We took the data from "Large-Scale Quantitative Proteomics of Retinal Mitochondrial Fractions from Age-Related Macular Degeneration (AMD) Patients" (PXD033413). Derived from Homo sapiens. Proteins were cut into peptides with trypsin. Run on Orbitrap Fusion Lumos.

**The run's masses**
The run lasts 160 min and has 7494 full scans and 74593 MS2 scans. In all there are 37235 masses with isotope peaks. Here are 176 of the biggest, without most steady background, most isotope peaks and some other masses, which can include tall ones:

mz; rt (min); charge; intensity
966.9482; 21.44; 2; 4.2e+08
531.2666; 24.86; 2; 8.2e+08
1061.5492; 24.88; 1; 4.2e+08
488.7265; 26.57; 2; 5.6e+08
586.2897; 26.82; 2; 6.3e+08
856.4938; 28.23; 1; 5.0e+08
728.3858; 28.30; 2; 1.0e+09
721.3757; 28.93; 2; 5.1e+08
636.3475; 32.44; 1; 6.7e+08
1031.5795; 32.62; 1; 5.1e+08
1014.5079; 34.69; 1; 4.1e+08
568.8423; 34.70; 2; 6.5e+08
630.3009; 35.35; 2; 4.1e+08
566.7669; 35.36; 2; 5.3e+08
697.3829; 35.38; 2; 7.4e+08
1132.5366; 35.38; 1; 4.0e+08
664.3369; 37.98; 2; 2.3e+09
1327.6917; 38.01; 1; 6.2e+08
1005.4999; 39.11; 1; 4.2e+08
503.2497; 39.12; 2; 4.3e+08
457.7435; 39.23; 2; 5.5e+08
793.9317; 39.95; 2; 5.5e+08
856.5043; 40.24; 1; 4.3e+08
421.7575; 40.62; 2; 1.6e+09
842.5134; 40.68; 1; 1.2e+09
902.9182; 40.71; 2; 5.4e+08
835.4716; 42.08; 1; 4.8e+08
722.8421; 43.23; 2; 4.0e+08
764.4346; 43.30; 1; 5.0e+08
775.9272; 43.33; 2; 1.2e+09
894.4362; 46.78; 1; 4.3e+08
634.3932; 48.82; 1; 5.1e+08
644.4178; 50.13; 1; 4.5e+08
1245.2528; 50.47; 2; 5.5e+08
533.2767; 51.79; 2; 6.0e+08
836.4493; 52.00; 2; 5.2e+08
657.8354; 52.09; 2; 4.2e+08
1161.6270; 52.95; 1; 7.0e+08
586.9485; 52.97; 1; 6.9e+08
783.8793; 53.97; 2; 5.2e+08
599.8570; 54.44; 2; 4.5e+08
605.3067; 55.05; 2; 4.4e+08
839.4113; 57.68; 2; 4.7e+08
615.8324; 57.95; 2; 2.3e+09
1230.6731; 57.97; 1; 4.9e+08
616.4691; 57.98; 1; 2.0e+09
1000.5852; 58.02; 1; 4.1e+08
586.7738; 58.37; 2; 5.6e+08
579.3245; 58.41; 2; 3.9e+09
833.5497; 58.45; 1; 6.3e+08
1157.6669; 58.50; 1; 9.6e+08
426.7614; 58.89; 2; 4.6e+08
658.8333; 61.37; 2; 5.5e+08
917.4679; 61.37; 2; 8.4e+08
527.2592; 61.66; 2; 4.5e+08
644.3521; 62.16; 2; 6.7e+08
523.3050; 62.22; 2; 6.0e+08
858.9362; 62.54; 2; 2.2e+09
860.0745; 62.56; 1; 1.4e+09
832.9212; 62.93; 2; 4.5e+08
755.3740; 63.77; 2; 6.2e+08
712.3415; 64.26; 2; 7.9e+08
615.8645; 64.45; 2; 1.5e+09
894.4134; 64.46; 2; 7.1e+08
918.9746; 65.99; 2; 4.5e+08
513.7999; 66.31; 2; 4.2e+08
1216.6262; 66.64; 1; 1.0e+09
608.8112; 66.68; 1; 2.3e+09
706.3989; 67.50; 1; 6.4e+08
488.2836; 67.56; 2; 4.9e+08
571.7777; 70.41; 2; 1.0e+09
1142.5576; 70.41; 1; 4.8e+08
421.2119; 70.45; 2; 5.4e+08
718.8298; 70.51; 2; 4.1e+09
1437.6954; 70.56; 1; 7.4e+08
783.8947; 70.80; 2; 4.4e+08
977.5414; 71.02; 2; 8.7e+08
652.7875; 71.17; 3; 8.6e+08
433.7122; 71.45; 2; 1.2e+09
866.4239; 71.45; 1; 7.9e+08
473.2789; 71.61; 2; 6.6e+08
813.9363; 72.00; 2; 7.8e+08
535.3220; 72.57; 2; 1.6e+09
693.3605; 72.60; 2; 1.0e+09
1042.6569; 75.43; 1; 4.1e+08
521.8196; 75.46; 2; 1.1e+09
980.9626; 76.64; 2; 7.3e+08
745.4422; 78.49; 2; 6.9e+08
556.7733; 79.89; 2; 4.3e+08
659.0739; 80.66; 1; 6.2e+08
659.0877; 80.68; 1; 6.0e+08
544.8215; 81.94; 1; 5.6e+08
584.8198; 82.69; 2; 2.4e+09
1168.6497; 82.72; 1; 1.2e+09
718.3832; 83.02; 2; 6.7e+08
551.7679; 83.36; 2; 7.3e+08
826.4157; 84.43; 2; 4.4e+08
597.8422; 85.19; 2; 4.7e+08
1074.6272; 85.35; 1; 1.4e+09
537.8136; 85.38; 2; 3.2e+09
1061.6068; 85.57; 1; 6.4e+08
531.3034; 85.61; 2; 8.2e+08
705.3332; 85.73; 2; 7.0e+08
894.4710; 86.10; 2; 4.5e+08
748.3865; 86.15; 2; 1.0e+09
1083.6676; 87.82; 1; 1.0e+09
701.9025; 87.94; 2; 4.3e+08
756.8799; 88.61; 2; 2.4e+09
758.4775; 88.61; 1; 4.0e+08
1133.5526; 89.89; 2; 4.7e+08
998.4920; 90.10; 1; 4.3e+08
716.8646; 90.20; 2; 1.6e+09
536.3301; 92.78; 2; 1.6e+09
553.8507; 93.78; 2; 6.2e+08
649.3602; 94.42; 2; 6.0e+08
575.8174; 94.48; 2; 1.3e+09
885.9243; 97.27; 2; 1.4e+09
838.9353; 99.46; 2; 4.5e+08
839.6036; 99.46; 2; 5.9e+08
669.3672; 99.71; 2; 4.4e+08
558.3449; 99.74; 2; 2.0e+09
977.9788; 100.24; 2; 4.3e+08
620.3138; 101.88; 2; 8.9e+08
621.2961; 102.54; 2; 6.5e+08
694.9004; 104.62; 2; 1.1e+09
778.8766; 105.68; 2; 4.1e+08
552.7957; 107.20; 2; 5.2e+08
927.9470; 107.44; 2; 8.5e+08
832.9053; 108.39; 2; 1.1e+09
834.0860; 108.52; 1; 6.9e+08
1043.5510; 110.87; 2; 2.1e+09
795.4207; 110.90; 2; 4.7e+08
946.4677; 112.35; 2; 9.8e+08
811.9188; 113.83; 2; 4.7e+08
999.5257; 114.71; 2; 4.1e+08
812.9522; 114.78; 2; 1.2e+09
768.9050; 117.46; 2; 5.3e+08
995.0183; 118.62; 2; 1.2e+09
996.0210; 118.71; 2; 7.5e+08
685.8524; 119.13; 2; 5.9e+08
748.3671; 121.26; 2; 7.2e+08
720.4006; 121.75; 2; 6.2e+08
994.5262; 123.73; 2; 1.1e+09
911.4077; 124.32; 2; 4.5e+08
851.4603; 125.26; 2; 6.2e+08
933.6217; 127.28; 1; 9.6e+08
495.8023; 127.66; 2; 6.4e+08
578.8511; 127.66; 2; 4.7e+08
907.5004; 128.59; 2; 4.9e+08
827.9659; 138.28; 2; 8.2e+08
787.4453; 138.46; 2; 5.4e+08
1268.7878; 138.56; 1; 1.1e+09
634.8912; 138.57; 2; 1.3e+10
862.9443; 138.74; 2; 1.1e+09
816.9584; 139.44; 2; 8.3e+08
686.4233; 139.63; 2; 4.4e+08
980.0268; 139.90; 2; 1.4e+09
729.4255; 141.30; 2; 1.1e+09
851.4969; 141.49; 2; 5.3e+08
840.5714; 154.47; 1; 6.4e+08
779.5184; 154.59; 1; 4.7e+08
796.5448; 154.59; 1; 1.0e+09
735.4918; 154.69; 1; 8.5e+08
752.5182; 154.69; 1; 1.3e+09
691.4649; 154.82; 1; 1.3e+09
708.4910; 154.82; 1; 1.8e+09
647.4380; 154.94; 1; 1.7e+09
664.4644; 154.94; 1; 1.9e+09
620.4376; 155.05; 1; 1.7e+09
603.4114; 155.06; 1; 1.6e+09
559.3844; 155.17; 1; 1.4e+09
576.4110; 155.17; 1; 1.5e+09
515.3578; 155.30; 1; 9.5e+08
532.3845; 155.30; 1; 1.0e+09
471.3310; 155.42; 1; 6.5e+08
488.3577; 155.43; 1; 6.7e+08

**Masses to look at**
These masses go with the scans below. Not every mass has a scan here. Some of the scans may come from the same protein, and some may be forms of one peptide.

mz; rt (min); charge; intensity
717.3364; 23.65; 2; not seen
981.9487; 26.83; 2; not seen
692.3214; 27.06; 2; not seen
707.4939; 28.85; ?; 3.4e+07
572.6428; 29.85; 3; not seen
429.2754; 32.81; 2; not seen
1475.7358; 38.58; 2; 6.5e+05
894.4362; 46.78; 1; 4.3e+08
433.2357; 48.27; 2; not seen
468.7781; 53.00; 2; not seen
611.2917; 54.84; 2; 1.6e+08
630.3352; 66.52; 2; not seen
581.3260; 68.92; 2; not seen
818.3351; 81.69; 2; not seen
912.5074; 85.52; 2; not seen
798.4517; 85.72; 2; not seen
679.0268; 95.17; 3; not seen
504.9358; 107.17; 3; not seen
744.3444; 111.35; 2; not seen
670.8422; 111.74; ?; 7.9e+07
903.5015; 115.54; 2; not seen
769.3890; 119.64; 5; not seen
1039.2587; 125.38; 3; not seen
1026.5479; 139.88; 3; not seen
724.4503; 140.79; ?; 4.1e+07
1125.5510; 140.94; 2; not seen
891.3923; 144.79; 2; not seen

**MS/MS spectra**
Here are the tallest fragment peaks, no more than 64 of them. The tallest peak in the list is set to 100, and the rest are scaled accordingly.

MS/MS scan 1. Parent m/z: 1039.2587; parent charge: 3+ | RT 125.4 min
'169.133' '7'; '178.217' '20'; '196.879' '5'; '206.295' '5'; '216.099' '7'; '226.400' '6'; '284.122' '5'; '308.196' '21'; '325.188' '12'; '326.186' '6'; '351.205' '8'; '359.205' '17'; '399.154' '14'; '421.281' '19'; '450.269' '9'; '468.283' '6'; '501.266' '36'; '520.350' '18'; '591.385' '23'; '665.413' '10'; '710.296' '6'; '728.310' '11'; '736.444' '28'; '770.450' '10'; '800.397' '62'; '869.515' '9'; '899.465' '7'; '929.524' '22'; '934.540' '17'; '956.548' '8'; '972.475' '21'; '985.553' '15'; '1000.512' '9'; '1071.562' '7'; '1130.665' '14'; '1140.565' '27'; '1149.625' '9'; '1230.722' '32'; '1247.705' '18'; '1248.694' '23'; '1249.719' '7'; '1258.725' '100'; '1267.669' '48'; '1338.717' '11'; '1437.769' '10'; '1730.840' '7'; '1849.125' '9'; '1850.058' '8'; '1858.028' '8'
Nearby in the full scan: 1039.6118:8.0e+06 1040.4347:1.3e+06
Labelled peaks: 308.196: int. PPI, 325.188: int. PVQ, 421.281: int. PPII, 468.283: int. PVATV, 501.266: y4, 520.350: int. PPIIV, 591.385: int. PPIIVA, 665.413: b7, 736.444: b8, 800.397: y7, 899.465: y8, 929.524: y18++, 934.540: b10, 1000.512: y9, 1071.562: y10, 1130.665: b12, 1230.722: a13, 1258.725: b13, 1267.669: y12, 1338.717: y13, 1437.769: y14, 1849.125: b19, 1858.028: y18
Sequence: RAPAVAVAPTPVQPPIIVAPVATVPAMPQEK
Reliability: fairly confident, 90%

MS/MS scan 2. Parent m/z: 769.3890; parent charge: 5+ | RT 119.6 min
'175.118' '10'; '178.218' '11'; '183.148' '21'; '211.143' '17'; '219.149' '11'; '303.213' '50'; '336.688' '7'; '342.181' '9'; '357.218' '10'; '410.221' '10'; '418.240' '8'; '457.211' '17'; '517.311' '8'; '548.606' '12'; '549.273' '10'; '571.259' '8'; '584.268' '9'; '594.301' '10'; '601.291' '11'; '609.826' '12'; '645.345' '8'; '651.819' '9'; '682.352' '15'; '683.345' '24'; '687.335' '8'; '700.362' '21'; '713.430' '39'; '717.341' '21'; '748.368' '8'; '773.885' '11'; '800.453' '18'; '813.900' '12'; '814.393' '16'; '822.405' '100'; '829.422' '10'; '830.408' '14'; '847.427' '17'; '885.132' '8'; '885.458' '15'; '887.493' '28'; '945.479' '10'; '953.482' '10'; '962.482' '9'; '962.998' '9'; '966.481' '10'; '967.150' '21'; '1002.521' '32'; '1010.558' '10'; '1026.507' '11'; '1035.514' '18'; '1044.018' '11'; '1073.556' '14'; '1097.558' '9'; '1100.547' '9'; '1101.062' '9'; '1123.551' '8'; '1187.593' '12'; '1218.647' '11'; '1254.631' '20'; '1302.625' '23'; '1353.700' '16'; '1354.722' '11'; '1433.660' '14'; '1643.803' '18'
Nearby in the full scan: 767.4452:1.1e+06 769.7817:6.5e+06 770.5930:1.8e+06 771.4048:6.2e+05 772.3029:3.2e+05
Labelled peaks: 175.118: y1, 183.148: int. PL-CO, 211.143: int. PL, 303.213: y2, 357.218: y6++, 418.240: y3, 457.211: int. PLMD, 517.311: y4, 548.606: y15+++, 584.268: b5-NH3, 594.301: y11++, 601.291: b5, 651.819: y12++, 682.352: b6-H2O, 700.362: b6, 713.430: y6, 717.341: y13++, 773.885: y14++, 800.453: y7, 813.900: y15-NH3++, 822.405: y15++, 829.422: b7-H2O, 830.408: b7-NH3, 847.427: b7, 885.132: y24+++, 887.493: y8, 953.482: b17-H2O++, 962.482: b17++, 966.481: y26+++, 1002.521: y9, 1035.514: b18-NH3++, 1044.018: b18++, 1073.556: y10, 1187.593: y11, 1302.625: y12, 1433.660: y13, 1643.803: y15
Sequence: QKTENVFVDEPLIHATTYIPLMDNADSSPVVDKR
Reliability: confident, 99%

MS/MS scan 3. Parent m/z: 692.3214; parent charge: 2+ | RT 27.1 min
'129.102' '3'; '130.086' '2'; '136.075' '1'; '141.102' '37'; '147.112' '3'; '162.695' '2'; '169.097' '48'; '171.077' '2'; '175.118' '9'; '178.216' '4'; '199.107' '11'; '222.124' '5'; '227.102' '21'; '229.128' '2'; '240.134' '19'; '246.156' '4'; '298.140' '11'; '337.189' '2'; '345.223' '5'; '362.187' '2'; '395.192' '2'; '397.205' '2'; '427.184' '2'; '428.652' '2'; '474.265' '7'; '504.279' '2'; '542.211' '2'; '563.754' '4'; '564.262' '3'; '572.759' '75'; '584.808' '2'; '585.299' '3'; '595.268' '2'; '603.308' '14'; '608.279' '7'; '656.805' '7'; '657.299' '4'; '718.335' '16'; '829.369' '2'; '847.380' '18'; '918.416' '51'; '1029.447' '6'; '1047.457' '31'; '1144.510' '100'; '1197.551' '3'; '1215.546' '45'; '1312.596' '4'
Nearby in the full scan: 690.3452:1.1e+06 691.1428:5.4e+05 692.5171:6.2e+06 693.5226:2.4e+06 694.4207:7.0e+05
Labelled peaks: 141.102: a2, 169.097: b2, 175.118: y1, 199.107: int. PE-CO, 222.124: b3-H2O, 227.102: int. PE, 229.128: y2-NH3, 240.134: b3, 246.156: y2, 298.140: int. APE, 337.189: b4, 345.223: y3, 395.192: int. PAPE, 427.184: int. PEAE, 474.265: y4, 542.211: int. PEAED, 563.754: y10-H2O++, 572.759: y10++, 585.299: y5-H2O, 595.268: int. PAPEAE, 603.308: y5, 608.279: y11++, 656.805: y12++, 718.335: y6, 829.369: y7-H2O, 847.380: y7, 918.416: y8, 1029.447: y9-H2O, 1047.457: y9, 1144.510: y10, 1215.546: y11, 1312.596: y12
Sequence: APAPEAEDEEVAR
Reliability: confident, 99%

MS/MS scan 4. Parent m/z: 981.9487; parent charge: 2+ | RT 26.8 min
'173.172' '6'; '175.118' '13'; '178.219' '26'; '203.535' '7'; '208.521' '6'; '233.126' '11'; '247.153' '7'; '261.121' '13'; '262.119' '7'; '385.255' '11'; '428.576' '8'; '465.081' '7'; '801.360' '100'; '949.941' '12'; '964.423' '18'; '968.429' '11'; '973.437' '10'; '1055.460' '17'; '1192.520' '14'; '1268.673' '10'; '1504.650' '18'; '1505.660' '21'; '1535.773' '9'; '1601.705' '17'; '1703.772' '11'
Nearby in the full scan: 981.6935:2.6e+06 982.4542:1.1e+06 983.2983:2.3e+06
Labelled peaks: 175.118: y1, 233.126: a2, 261.121: b2, 801.360: y15++, 968.429: y9, 973.437: precursor-NH3++, 1055.460: y10, 1192.520: y11, 1504.650: y14, 1505.660: y14 isotope, 1601.705: y15
Sequence: YPTPPSQHSYASSNAAER
Reliability: fairly confident, 90%

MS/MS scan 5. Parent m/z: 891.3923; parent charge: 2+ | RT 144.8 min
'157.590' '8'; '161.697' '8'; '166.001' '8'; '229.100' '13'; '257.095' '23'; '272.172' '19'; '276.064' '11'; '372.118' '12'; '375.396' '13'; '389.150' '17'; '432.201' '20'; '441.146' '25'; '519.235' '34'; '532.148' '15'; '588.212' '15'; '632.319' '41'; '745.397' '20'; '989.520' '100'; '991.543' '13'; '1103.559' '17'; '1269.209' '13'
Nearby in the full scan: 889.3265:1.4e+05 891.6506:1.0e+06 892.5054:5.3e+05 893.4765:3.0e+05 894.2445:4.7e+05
Labelled peaks: 229.100: a2, 257.095: b2, 272.172: y2, 276.064: int. DC[Carbamidomethyl], 372.118: b3, 389.150: int. LDC[Carbamidomethyl], 432.201: y3, 519.235: y4, 532.148: b4, 632.319: y5, 745.397: y6, 989.520: y8, 1103.559: y9
Sequence: C[Pyro-carbamidomethyl]LDC[Carbamidomethyl]FNPFLLSC[Carbamidomethyl]PR
Reliability: leaning, 75%
Other candidates: something unlisted (doubtful, 25%)

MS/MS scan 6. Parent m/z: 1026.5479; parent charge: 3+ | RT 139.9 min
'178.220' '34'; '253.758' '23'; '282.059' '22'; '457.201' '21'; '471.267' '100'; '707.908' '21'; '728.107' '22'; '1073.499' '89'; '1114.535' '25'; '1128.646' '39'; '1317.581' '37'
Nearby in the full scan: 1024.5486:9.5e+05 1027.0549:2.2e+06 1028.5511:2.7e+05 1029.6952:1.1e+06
Labelled peaks: 471.267: y4, 1073.499: y10, 1128.646: b11, 1317.581: y12
Sequence: KLSTAIALIGC[Carbamidomethyl]PPLVLLDEPTTGMDPQAR
Reliability: tentative, 60%
Other candidates: something unlisted (tentative, 40%)

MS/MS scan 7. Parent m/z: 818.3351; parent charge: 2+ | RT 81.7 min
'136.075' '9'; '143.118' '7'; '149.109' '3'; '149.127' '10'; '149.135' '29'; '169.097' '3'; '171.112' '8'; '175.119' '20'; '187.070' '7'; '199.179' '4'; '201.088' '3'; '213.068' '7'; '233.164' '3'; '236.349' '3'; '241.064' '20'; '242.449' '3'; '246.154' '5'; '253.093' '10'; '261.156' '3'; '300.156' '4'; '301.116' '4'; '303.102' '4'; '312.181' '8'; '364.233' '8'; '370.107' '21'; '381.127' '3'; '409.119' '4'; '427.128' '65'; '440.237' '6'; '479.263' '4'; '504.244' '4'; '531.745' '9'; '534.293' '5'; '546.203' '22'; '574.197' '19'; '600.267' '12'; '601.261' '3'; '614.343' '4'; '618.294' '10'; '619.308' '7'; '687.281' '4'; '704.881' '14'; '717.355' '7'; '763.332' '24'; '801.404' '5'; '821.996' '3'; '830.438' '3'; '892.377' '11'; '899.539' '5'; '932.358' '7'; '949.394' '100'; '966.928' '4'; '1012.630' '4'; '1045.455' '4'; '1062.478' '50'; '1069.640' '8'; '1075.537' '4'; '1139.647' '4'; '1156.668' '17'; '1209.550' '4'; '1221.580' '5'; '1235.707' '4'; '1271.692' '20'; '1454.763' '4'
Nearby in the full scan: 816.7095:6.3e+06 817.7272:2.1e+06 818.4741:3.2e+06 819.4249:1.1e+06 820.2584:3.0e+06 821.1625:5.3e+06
Labelled peaks: 136.075: imm Y, 143.118: int. LG-CO, 171.112: int. LG, 175.119: y1, 187.070: int. EG, 213.068: a2, 241.064: b2, 300.156: int. LGE, 312.181: y2, 370.107: b3, 409.119: b4-H2O, 427.128: b4, 440.237: y3, 531.745: y8++, 546.203: a5, 574.197: b5, 600.267: y4, 687.281: b6, 763.332: y5, 892.377: y6, 949.394: y7, 1045.455: y8-NH3, 1062.478: y8, 1209.550: y9
Sequence: C[Pyro-carbamidomethyl]PEGFLGEYC[Carbamidomethyl]QHR
Reliability: leaning, 75%
Other candidates: something unlisted (doubtful, 25%)

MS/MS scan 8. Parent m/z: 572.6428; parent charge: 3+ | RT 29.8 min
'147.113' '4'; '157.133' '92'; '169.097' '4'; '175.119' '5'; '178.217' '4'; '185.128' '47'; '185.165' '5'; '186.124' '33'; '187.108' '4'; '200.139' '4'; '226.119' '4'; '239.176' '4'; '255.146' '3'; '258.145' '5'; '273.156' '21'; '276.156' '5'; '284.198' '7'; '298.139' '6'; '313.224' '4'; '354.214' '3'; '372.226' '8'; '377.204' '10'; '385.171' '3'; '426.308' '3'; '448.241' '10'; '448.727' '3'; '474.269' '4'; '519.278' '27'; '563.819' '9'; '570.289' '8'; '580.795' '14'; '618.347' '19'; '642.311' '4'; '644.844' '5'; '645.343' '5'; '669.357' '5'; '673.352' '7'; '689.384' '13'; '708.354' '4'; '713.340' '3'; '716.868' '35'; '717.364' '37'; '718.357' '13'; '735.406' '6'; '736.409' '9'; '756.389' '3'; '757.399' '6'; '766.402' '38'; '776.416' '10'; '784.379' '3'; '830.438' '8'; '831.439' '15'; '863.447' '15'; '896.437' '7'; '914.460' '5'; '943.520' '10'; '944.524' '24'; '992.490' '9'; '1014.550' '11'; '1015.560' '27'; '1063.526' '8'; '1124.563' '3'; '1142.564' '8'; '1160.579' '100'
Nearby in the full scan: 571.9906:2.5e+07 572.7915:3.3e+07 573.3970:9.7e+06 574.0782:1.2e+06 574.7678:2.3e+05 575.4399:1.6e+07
Labelled peaks: 147.113: y1, 157.133: a2, 169.097: int. PA, 185.128: b2, 186.124: int. GK, 187.108: int. VS, 255.146: int. SGK-H2O, 258.145: y2-H2O, 273.156: int. SGK, 276.156: y2, 284.198: b3, 298.139: int. PAE, 354.214: int. GKPA, 372.226: int. VSGK, 377.204: y3, 385.171: int. PAES, 448.241: y4, 519.278: y5, 580.795: y12++, 618.347: y6, 644.844: y13++, 645.343: y13++ isotope, 673.352: y14++, 689.384: y7, 708.354: y15-NH3++, 716.868: y15++, 717.364: y15++ isotope, 757.399: y16-H2O++, 766.402: y16++, 776.416: y8, 863.447: y9, 992.490: y10, 1063.526: y11, 1142.564: y12-H2O, 1160.579: y12
Sequence: ALVSGKPAESSAVAATEK
Reliability: confident, 99%
Probably mixed in: KALLNEEVAR (2+, m/z 571.83): 175.119: y1, 200.139: b2, 313.224: b3, 426.308: b4, 474.269: y4, 830.438: y7, 943.520: y8

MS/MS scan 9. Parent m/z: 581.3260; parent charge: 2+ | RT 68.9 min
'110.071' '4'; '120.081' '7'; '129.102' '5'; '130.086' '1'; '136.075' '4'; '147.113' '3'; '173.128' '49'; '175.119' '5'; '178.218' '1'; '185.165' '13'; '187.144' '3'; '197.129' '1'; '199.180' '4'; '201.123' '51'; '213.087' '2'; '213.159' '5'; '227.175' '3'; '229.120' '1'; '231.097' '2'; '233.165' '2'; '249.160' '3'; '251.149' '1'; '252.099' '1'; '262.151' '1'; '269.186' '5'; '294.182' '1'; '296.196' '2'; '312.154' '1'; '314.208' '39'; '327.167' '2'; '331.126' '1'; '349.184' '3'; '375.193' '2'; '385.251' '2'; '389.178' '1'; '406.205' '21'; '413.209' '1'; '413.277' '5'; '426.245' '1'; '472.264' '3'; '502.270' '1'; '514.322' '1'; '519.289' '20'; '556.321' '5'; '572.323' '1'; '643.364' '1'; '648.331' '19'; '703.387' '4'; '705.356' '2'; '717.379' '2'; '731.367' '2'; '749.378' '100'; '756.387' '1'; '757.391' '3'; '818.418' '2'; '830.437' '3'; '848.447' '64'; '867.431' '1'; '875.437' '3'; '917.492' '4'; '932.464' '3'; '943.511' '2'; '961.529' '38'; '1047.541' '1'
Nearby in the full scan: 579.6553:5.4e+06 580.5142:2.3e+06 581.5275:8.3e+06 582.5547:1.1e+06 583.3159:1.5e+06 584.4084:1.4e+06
Labelled peaks: 173.128: a2, 175.119: y1, 185.165: int. LV-CO, 199.180: int. LL-CO, 201.123: b2, 213.087: int. TE-H2O, 213.159: int. LV, 227.175: int. LL, 231.097: int. TE, 262.151: y2, 296.196: b3-H2O, 314.208: b3, 349.184: y3, 375.193: y7++, 389.178: y4-NH3, 406.205: y4, 413.277: b4, 472.264: y9-H2O++, 514.322: b5, 519.289: y5, 572.323: precursor-H2O++, 643.364: b6, 648.331: y6, 731.367: y7-H2O, 749.378: y7, 830.437: y8-H2O, 848.447: y8, 961.529: y9
Sequence: SLLVTELGSSR
Reliability: confident, 99%

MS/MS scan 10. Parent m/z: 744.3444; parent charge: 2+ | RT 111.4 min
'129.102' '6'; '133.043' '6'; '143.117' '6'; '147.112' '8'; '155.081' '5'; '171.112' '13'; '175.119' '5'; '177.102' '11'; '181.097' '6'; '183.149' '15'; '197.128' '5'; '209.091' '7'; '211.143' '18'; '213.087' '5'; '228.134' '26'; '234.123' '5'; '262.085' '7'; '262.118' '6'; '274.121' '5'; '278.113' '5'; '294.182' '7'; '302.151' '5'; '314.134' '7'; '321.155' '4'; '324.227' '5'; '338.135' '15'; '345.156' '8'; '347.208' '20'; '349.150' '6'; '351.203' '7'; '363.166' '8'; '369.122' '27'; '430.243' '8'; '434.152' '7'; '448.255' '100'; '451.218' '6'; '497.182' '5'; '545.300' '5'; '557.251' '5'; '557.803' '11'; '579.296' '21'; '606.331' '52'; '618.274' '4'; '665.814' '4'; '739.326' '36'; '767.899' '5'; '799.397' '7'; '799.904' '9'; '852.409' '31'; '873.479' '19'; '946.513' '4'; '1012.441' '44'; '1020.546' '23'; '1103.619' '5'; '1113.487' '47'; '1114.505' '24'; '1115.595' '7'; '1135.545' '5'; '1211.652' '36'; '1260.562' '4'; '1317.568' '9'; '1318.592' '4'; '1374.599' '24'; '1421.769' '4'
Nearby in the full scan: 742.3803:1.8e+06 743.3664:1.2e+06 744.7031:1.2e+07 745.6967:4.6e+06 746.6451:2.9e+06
Labelled peaks: 129.102: y1-H2O, 133.043: imm C(cam), 143.117: a2, 147.112: y1, 155.081: int. PG, 171.112: b2, 228.134: b3, 262.085: int. TC[Carbamidomethyl], 262.118: int. GGF, 274.121: int. C[Carbamidomethyl]L, 294.182: y2, 302.151: int. PGF, 351.203: y3, 363.166: int. GGFT, 430.243: y4-H2O, 434.152: int. C[Carbamidomethyl]LC[Carbamidomethyl], 448.255: y4, 557.251: y9++, 579.296: y5, 618.274: b6-H2O, 739.326: y6, 852.409: y7, 1012.441: y8, 1113.487: y9, 1260.562: y10, 1317.568: y11, 1374.599: y12
Sequence: IGGFTC[Carbamidomethyl]LC[Carbamidomethyl]MPGFK
Reliability: confident, 99%

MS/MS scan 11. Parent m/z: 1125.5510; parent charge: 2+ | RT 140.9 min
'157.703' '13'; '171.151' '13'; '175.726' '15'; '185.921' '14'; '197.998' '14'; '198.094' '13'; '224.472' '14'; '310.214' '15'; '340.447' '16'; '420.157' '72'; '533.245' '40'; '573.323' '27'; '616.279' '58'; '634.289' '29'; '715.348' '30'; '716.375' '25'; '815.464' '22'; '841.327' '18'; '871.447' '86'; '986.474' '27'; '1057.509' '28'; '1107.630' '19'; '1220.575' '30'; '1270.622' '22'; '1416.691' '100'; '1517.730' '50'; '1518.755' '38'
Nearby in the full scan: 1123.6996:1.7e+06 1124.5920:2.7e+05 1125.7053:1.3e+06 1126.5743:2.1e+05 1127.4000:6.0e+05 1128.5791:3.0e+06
Labelled peaks: 420.157: b3, 533.245: b4, 573.323: y5, 616.279: b5-H2O, 634.289: b5, 715.348: b6-H2O, 871.447: y9, 986.474: y10, 1057.509: y11, 1220.575: y12, 1416.691: y14, 1517.730: y15
Sequence: C[Pyro-carbamidomethyl]YLITVTPVYADGPGSPESIK
Reliability: leaning, 70%
Other candidates: something unlisted (doubtful, 30%)

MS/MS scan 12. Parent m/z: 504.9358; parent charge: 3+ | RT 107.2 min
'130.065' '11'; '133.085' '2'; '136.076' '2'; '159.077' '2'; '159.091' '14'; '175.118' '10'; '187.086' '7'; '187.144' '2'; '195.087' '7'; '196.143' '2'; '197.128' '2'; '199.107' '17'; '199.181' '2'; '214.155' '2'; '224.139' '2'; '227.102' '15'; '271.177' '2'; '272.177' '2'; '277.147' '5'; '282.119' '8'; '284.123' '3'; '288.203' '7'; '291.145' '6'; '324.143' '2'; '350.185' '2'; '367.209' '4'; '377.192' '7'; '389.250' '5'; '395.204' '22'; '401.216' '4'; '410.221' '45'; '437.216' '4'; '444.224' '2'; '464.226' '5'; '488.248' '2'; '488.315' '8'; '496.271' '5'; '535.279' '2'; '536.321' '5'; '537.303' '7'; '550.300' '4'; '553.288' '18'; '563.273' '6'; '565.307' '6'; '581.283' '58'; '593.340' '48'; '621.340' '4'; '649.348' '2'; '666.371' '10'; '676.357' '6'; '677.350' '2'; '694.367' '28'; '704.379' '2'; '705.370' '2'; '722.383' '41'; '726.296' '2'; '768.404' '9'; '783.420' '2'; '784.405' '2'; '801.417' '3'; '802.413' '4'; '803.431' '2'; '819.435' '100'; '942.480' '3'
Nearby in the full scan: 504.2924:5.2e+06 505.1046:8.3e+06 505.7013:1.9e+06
Labelled peaks: 159.091: imm W, 175.118: y1, 195.087: b2, 199.107: int. PE-CO, 227.102: int. PE, 271.177: y2-NH3, 282.119: b3, 284.123: int. PEG, 288.203: y2, 291.145: b5++, 367.209: a4, 377.192: b4-H2O, 389.250: y3, 395.204: b4, 401.216: y7-H2O++, 410.221: y7++, 444.224: int. GSLW, 536.321: y4, 553.288: a5, 563.273: b5-H2O, 581.283: b5, 593.340: y5, 666.371: a6, 676.357: b6-H2O, 694.367: b6, 704.379: y6-H2O, 722.383: y6, 802.413: y7-NH3, 819.435: y7
Sequence: HGSLWLPEGFTLR
Reliability: confident, 99%
Probably mixed in: QLFALFDR (2+, m/z 505.28): 437.216: y3, 550.300: y4, 621.340: y5, 768.404: y6

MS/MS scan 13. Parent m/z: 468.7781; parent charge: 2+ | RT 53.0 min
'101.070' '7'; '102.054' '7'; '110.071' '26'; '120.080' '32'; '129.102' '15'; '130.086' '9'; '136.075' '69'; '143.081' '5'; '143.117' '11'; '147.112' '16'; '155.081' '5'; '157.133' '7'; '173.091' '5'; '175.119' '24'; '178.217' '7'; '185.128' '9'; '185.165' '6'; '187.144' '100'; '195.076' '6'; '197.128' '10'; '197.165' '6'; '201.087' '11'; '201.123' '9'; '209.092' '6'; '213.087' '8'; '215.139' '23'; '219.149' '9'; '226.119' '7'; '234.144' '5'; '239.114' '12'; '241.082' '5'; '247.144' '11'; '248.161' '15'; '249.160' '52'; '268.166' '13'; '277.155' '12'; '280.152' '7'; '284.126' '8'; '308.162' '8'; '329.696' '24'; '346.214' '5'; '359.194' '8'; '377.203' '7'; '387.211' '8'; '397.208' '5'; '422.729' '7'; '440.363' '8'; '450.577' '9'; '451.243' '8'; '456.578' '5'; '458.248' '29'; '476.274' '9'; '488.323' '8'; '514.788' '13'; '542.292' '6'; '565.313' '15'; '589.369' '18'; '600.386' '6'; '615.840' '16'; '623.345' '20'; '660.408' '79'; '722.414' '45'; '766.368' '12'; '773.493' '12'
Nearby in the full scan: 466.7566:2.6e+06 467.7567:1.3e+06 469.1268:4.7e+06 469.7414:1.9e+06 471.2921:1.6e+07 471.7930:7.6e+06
Labelled peaks: 136.075: imm Y, 175.119: y1, 249.160: a2, 277.155: b2, 488.323: y4, 589.369: y5, 660.408: y6, 773.493: y7
Sequence: YLATLTVR
Reliability: confident, 99%
Probably mixed in: TIVFVETK (2+, m/z 468.77): 147.112: y1, 215.139: b2, 248.161: y2, 377.203: y3, 476.274: y4, 623.345: y5, 722.414: y6

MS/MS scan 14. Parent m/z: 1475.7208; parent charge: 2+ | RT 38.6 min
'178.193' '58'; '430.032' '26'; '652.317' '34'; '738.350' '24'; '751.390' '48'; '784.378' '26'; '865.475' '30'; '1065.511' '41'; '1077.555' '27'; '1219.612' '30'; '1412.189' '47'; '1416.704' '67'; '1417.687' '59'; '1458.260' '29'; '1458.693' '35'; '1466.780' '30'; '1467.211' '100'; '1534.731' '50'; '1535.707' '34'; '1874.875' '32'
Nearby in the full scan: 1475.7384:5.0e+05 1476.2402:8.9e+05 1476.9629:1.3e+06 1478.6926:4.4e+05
Labelled peaks: 652.317: b6, 751.390: b7, 865.475: y7, 1077.555: y9, 1416.704: y12, 1417.687: y26-NH3++, 1467.211: precursor-NH3++, 1534.731: b15
Sequence: VPGNFHVSTHSATAQPQNPDMTHVIHK
Reliability: tentative, 60%
Other candidates: something unlisted (tentative, 40%)

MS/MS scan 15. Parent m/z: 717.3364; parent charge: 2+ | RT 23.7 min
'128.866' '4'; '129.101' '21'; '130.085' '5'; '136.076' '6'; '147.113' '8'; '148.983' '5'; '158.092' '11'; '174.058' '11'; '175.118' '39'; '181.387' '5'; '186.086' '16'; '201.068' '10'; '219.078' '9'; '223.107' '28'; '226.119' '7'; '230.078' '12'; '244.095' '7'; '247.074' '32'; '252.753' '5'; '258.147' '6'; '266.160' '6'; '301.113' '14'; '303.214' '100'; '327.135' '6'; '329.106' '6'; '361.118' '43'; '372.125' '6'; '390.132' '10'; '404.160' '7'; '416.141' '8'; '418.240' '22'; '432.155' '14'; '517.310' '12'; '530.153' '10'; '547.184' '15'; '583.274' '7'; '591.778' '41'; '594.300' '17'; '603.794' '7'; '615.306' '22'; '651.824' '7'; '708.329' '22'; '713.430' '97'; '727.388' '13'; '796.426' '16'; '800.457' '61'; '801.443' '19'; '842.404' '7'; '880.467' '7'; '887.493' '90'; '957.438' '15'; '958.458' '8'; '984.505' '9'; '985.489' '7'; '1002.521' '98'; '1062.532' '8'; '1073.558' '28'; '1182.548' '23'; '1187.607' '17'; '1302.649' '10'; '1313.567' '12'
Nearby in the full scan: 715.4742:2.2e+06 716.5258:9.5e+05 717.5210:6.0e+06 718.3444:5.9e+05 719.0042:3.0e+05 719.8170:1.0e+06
Compared with scan 2, this peptide measures about 2409.25 Da lighter. The peaks in common include scan 2's y7, y8, y9, y10, y11, y11++, y12 and y12++.
Labelled peaks: 158.092: y1-NH3, 175.118: y1, 186.086: int. NA, 219.078: a2, 230.078: int. DN, 247.074: b2, 301.113: int. DNA, 303.214: y2, 361.118: b3, 404.160: a4, 416.141: int. DNAD, 418.240: y3, 432.155: b4, 517.310: y4, 530.153: b5-NH3, 547.184: b5, 594.300: y11++, 651.824: y12++, 708.329: precursor-H2O++, 713.430: y6, 800.457: y7, 887.493: y8, 984.505: y9-H2O, 985.489: y9-NH3, 1002.521: y9, 1073.558: y10, 1187.607: y11, 1302.649: y12
Sequence: MDNADSSPVVDKR
Reliability: confident, 99%

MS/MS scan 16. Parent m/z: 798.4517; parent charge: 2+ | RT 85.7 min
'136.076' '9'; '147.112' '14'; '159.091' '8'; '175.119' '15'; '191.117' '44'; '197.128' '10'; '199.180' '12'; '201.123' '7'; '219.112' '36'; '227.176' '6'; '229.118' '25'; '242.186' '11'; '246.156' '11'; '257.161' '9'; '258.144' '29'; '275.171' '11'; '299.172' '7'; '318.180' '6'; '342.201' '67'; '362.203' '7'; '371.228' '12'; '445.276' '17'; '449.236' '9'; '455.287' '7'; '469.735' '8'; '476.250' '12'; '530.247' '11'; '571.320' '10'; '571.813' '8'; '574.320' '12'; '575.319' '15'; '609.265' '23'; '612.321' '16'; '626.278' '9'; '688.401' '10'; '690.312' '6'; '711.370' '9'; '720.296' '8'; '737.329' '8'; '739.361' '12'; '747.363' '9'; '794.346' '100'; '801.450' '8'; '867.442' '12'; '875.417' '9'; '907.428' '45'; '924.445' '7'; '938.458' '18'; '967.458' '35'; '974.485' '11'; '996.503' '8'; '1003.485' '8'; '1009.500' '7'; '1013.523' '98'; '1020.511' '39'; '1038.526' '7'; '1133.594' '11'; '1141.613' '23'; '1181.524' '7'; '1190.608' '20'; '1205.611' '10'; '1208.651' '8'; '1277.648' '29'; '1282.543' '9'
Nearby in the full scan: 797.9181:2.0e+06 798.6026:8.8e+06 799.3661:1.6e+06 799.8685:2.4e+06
Labelled peaks: 147.112: y1, 201.123: a2, 229.118: b2, 257.161: y2-H2O, 258.144: y2-NH3, 275.171: y2, 299.172: int. GIQ, 342.201: b3, 371.228: y3-NH3, 445.276: y4, 455.287: b4, 571.320: y10++, 574.320: y5, 626.278: int. PDQVEG, 801.450: y7, 996.503: y9-NH3, 1013.523: y9, 1141.613: y10, 1208.651: b11
Sequence: IDLLKPDQVEGIQK
Reliability: confident, 99%

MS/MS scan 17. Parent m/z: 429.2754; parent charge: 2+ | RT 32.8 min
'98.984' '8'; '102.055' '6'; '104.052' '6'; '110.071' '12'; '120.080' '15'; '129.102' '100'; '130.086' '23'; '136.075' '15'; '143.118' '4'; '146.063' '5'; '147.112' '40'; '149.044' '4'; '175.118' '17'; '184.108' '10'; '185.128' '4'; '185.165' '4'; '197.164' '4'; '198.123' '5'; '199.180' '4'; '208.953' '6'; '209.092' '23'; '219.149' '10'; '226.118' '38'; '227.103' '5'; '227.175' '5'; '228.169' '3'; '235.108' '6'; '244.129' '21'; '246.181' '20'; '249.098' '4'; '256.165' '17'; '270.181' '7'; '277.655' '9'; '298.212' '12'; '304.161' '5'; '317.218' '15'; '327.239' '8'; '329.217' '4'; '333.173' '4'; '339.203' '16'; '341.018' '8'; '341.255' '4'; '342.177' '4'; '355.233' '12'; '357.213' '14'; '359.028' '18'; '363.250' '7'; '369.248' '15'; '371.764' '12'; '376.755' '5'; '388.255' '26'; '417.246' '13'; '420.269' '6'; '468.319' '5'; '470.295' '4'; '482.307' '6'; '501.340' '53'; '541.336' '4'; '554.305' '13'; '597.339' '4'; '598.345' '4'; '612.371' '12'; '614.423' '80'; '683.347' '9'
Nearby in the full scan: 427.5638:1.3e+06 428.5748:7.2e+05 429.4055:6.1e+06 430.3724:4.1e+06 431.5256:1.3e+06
Labelled peaks: 129.102: y1-H2O, 130.086: y1-NH3, 147.112: y1, 185.128: int. LA, 199.180: int. LL-CO, 226.118: b2-H2O, 227.103: b2-NH3, 227.175: int. LL, 228.169: y2-H2O, 244.129: b2, 246.181: y2, 256.165: int. LAA, 298.212: int. LLA, 317.218: y3, 329.217: a3, 339.203: b3-H2O, 355.233: int. LAAV, 357.213: b3, 363.250: y7-NH3++, 369.248: int. LLAA, 371.764: y7++, 388.255: y4, 420.269: precursor-H2O++, 470.295: b4, 501.340: y5, 541.336: b5, 612.371: b6, 614.423: y6
Sequence: DKLLAAVK
Reliability: confident, 99%

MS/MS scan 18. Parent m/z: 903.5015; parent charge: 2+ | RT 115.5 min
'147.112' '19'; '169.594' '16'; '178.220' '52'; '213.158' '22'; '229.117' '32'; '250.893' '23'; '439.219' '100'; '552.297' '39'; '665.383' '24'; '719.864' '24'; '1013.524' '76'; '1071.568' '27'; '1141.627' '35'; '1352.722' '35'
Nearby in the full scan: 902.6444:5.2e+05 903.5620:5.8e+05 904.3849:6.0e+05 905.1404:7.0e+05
Labelled peaks: 147.112: y1, 213.158: int. VI, 229.117: b2, 439.219: b4, 552.297: b5, 665.383: b6, 1013.524: y9, 1141.627: y10
Sequence: EVID[Dehydrated]LLKPDQVEGIQK
Reliability: doubtful, 35%
Other candidates: something unlisted (leaning, 65%)

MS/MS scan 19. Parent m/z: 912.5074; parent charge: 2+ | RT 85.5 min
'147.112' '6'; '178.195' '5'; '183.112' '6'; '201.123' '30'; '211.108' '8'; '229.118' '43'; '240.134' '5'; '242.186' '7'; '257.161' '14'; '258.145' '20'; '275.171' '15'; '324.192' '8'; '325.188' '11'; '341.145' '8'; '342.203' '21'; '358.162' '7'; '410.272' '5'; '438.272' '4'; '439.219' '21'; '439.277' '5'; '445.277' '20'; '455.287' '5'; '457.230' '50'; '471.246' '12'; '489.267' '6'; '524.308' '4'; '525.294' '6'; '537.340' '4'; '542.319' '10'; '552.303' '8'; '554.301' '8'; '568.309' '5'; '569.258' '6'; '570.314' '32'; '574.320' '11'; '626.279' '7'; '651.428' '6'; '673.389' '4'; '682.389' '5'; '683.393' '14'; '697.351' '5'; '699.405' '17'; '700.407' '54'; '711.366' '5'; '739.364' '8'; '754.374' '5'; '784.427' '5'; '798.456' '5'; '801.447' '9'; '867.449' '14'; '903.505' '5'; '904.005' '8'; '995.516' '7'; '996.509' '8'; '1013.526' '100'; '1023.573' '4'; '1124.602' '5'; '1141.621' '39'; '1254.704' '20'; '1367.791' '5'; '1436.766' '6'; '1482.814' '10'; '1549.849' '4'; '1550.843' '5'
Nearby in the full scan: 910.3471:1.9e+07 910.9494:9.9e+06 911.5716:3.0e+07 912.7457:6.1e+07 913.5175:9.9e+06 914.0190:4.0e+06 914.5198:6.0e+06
Relative to scan 16, this peptide measures about 228.11 Da heavier. The peaks in common include that scan's y1, y2, y4, y5, y7, y9 and y10. Shifted by that mass: that scan's b2 to 457.230 (b4 here), b3 to 570.314 (b5 here), b4 to 683.393 (b6 here), b11 to 1436.766 (b13 here).
Labelled peaks: 147.112: y1, 201.123: a2, 211.108: b2-H2O, 229.118: b2, 242.186: int. LK, 257.161: y2-H2O, 258.145: y2-NH3, 275.171: y2, 324.192: b3-H2O, 341.145: int. PDQ, 342.203: b3, 439.219: b4-H2O, 445.277: y4, 455.287: int. IDLL, 457.230: b4, 542.319: a5, 552.303: b5-H2O, 569.258: int. PDQVE, 570.314: b5, 574.320: y5, 626.279: int. PDQVEG, 673.389: y6, 683.393: b6, 784.427: y7-NH3, 798.456: y14++, 801.447: y7, 903.505: precursor-H2O++, 904.005: precursor-NH3++, 995.516: y9-H2O, 996.509: y9-NH3, 1013.526: y9, 1023.573: b9, 1124.602: y10-NH3, 1141.621: y10, 1254.704: y11, 1367.791: y12, 1436.766: b13, 1482.814: y13, 1549.849: b14, 1550.843: b14 isotope
Sequence: EVIDLLKPDQVEGIQK
Reliability: confident, 99%

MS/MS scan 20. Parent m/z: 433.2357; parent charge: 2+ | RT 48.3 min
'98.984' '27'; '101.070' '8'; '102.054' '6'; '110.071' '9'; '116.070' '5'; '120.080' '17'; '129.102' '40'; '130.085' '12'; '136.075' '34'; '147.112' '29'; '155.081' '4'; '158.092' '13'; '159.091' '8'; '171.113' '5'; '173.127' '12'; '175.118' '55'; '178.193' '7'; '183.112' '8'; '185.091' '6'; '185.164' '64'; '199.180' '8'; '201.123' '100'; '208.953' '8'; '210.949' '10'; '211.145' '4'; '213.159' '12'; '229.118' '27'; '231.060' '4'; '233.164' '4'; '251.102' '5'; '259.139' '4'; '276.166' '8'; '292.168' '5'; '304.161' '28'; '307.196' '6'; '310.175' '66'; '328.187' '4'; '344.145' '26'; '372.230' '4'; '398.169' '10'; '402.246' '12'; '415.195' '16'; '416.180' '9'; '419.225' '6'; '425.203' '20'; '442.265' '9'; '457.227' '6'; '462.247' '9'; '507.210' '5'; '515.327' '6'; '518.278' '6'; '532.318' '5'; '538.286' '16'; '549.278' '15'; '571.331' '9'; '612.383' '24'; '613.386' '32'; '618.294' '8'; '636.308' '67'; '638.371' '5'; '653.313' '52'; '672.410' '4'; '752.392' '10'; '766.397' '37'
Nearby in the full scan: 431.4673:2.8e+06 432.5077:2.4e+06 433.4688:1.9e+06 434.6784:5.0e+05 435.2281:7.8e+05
Labelled peaks: 129.102: y1-H2O, 130.085: y1-NH3, 136.075: imm Y, 147.112: y1, 185.164: a2, 213.159: b2, 292.168: y2-H2O, 310.175: y2, 328.187: b3, 344.145: int. DID, 425.203: y3, 457.227: int. LDID, 507.210: int. DIDY, 538.286: y4, 653.313: y5, 766.397: y6
Sequence: VLDIDYK
Reliability: confident, 99%

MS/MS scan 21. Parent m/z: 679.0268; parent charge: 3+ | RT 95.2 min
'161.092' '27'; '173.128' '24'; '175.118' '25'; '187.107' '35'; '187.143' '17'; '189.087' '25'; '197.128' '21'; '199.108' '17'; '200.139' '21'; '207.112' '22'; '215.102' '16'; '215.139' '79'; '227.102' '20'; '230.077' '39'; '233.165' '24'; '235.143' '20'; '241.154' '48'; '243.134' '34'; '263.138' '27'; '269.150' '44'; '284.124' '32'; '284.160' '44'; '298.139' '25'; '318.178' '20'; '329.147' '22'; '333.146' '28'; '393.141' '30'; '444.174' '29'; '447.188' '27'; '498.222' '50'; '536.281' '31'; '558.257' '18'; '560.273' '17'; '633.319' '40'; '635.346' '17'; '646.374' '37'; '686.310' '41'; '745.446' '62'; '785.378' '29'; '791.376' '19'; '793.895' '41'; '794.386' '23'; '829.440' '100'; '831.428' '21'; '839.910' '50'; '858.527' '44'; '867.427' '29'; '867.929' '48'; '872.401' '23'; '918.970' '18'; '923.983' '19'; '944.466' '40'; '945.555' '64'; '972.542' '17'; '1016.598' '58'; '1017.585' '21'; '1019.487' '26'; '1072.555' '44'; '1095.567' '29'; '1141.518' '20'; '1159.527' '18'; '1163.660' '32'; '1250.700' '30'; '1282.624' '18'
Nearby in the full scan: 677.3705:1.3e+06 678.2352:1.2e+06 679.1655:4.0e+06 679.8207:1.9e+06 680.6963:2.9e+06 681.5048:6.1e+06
Labelled peaks: 200.139: b2, 558.257: b5, 646.374: y5, 686.310: b6, 745.446: y6, 785.378: b7, 858.527: y7, 872.401: b8, 945.555: y8, 1016.598: y9, 1019.487: b9, 1159.527: b11-H2O, 1163.660: y10, 1250.700: y11
Sequence: AKQN[Deamidated]DQVSFASLVEELKK
Reliability: leaning, 80%
Other candidates: AKQ[Deamidated]NDQVSFASLVEELKK (doubtful, 15%)

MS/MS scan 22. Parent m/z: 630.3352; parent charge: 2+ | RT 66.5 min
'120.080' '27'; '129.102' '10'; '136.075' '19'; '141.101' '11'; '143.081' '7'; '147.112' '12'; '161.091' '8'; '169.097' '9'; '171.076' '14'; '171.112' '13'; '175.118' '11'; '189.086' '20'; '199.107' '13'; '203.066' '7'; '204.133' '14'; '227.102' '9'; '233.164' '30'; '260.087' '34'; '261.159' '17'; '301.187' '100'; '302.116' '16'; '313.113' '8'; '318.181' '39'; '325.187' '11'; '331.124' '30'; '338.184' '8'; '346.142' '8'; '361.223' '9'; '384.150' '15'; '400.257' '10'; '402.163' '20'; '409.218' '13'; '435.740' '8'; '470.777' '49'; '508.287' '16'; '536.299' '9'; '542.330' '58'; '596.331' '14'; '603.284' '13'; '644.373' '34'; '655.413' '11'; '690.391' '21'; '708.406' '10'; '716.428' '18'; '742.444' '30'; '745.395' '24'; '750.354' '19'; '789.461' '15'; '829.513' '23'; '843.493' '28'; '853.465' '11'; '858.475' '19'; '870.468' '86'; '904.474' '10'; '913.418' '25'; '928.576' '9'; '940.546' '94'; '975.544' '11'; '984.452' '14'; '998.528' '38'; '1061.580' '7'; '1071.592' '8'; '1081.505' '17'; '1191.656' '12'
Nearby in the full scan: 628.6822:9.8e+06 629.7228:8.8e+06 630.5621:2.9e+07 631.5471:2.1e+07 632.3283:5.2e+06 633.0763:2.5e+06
Labelled peaks: 129.102: y1-H2O, 147.112: y1, 161.091: a2, 171.076: b2-H2O, 189.086: b2, 302.116: b3-H2O, 325.187: int. LPN, 470.777: y9++, 536.299: y10++, 542.330: y5, 655.413: y6, 742.444: y7, 843.493: y8, 940.546: y9, 1071.592: y10
Sequence: STMPTSLPNLAK
Reliability: confident, 99%

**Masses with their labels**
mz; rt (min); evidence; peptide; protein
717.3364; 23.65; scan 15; MDNADSSPVVDKR; KTN1
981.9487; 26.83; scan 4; YPTPPSQHSYASSNAAER; NOTCH2
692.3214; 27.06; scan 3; APAPEAEDEEVAR; RDH13
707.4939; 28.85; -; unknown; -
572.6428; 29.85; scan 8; ALVSGKPAESSAVAATEK; NDUFA7
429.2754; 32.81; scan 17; DKLLAAVK; KTN1
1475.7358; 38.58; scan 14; VPGNFHVSTHSATAQPQNPDMTHVIHK (uncertain); ERGIC1, if the peptide is right
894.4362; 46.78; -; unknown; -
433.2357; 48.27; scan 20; VLDIDYK; PI4KA
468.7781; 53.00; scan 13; YLATLTVR; IL6ST
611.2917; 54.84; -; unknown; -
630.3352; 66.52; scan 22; STMPTSLPNLAK; NOTCH2
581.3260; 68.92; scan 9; SLLVTELGSSR; IMPA1
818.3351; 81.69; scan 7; C[Pyro-carbamidomethyl]PEGFLGEYC[Carbamidomethyl]QHR (uncertain); NOTCH2 (or a close relative), if the peptide is right
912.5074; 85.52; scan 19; EVIDLLKPDQVEGIQK; KTN1
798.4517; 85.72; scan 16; IDLLKPDQVEGIQK; KTN1
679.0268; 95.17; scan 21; AKQN[Deamidated]DQVSFASLVEELKK (site uncertain); KTN1
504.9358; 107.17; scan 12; HGSLWLPEGFTLR; NOTCH2
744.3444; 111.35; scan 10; IGGFTC[Carbamidomethyl]LC[Carbamidomethyl]MPGFK; NOTCH2
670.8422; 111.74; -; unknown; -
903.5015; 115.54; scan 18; EVID[Dehydrated]LLKPDQVEGIQK (only a guess); KTN1, if the peptide is right
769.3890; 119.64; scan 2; QKTENVFVDEPLIHATTYIPLMDNADSSPVVDKR; KTN1
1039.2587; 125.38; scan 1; RAPAVAVAPTPVQPPIIVAPVATVPAMPQEK; RRBP1
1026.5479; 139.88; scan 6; KLSTAIALIGC[Carbamidomethyl]PPLVLLDEPTTGMDPQAR (uncertain); ABCA4, if the peptide is right
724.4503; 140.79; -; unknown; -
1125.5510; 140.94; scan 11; C[Pyro-carbamidomethyl]YLITVTPVYADGPGSPESIK (uncertain); IL6ST, if the peptide is right
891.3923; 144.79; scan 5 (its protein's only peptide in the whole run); C[Pyro-carbamidomethyl]LDC[Carbamidomethyl]FNPFLLSC[Carbamidomethyl]PR (uncertain); PLA1A, if the peptide is right (rests on one peptide)

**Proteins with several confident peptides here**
- Scans 2, 15, 16, 17, 19 and 21: 6 peptides of Kinectin (KTN1, Q86UP2). These scans cover residues 216-265, 338-345 and 784-801 of its 1357 residues. Scan 18 may belong here too.
- Scans 4, 10, 12 and 22: 4 peptides of Neurogenic locus notch homolog protein 2 (NOTCH2, Q04721). These scans cover residues 475-487, 1706-1718, 2110-2121 and 2383-2400 of its 2471 residues. Scan 7 may belong here too.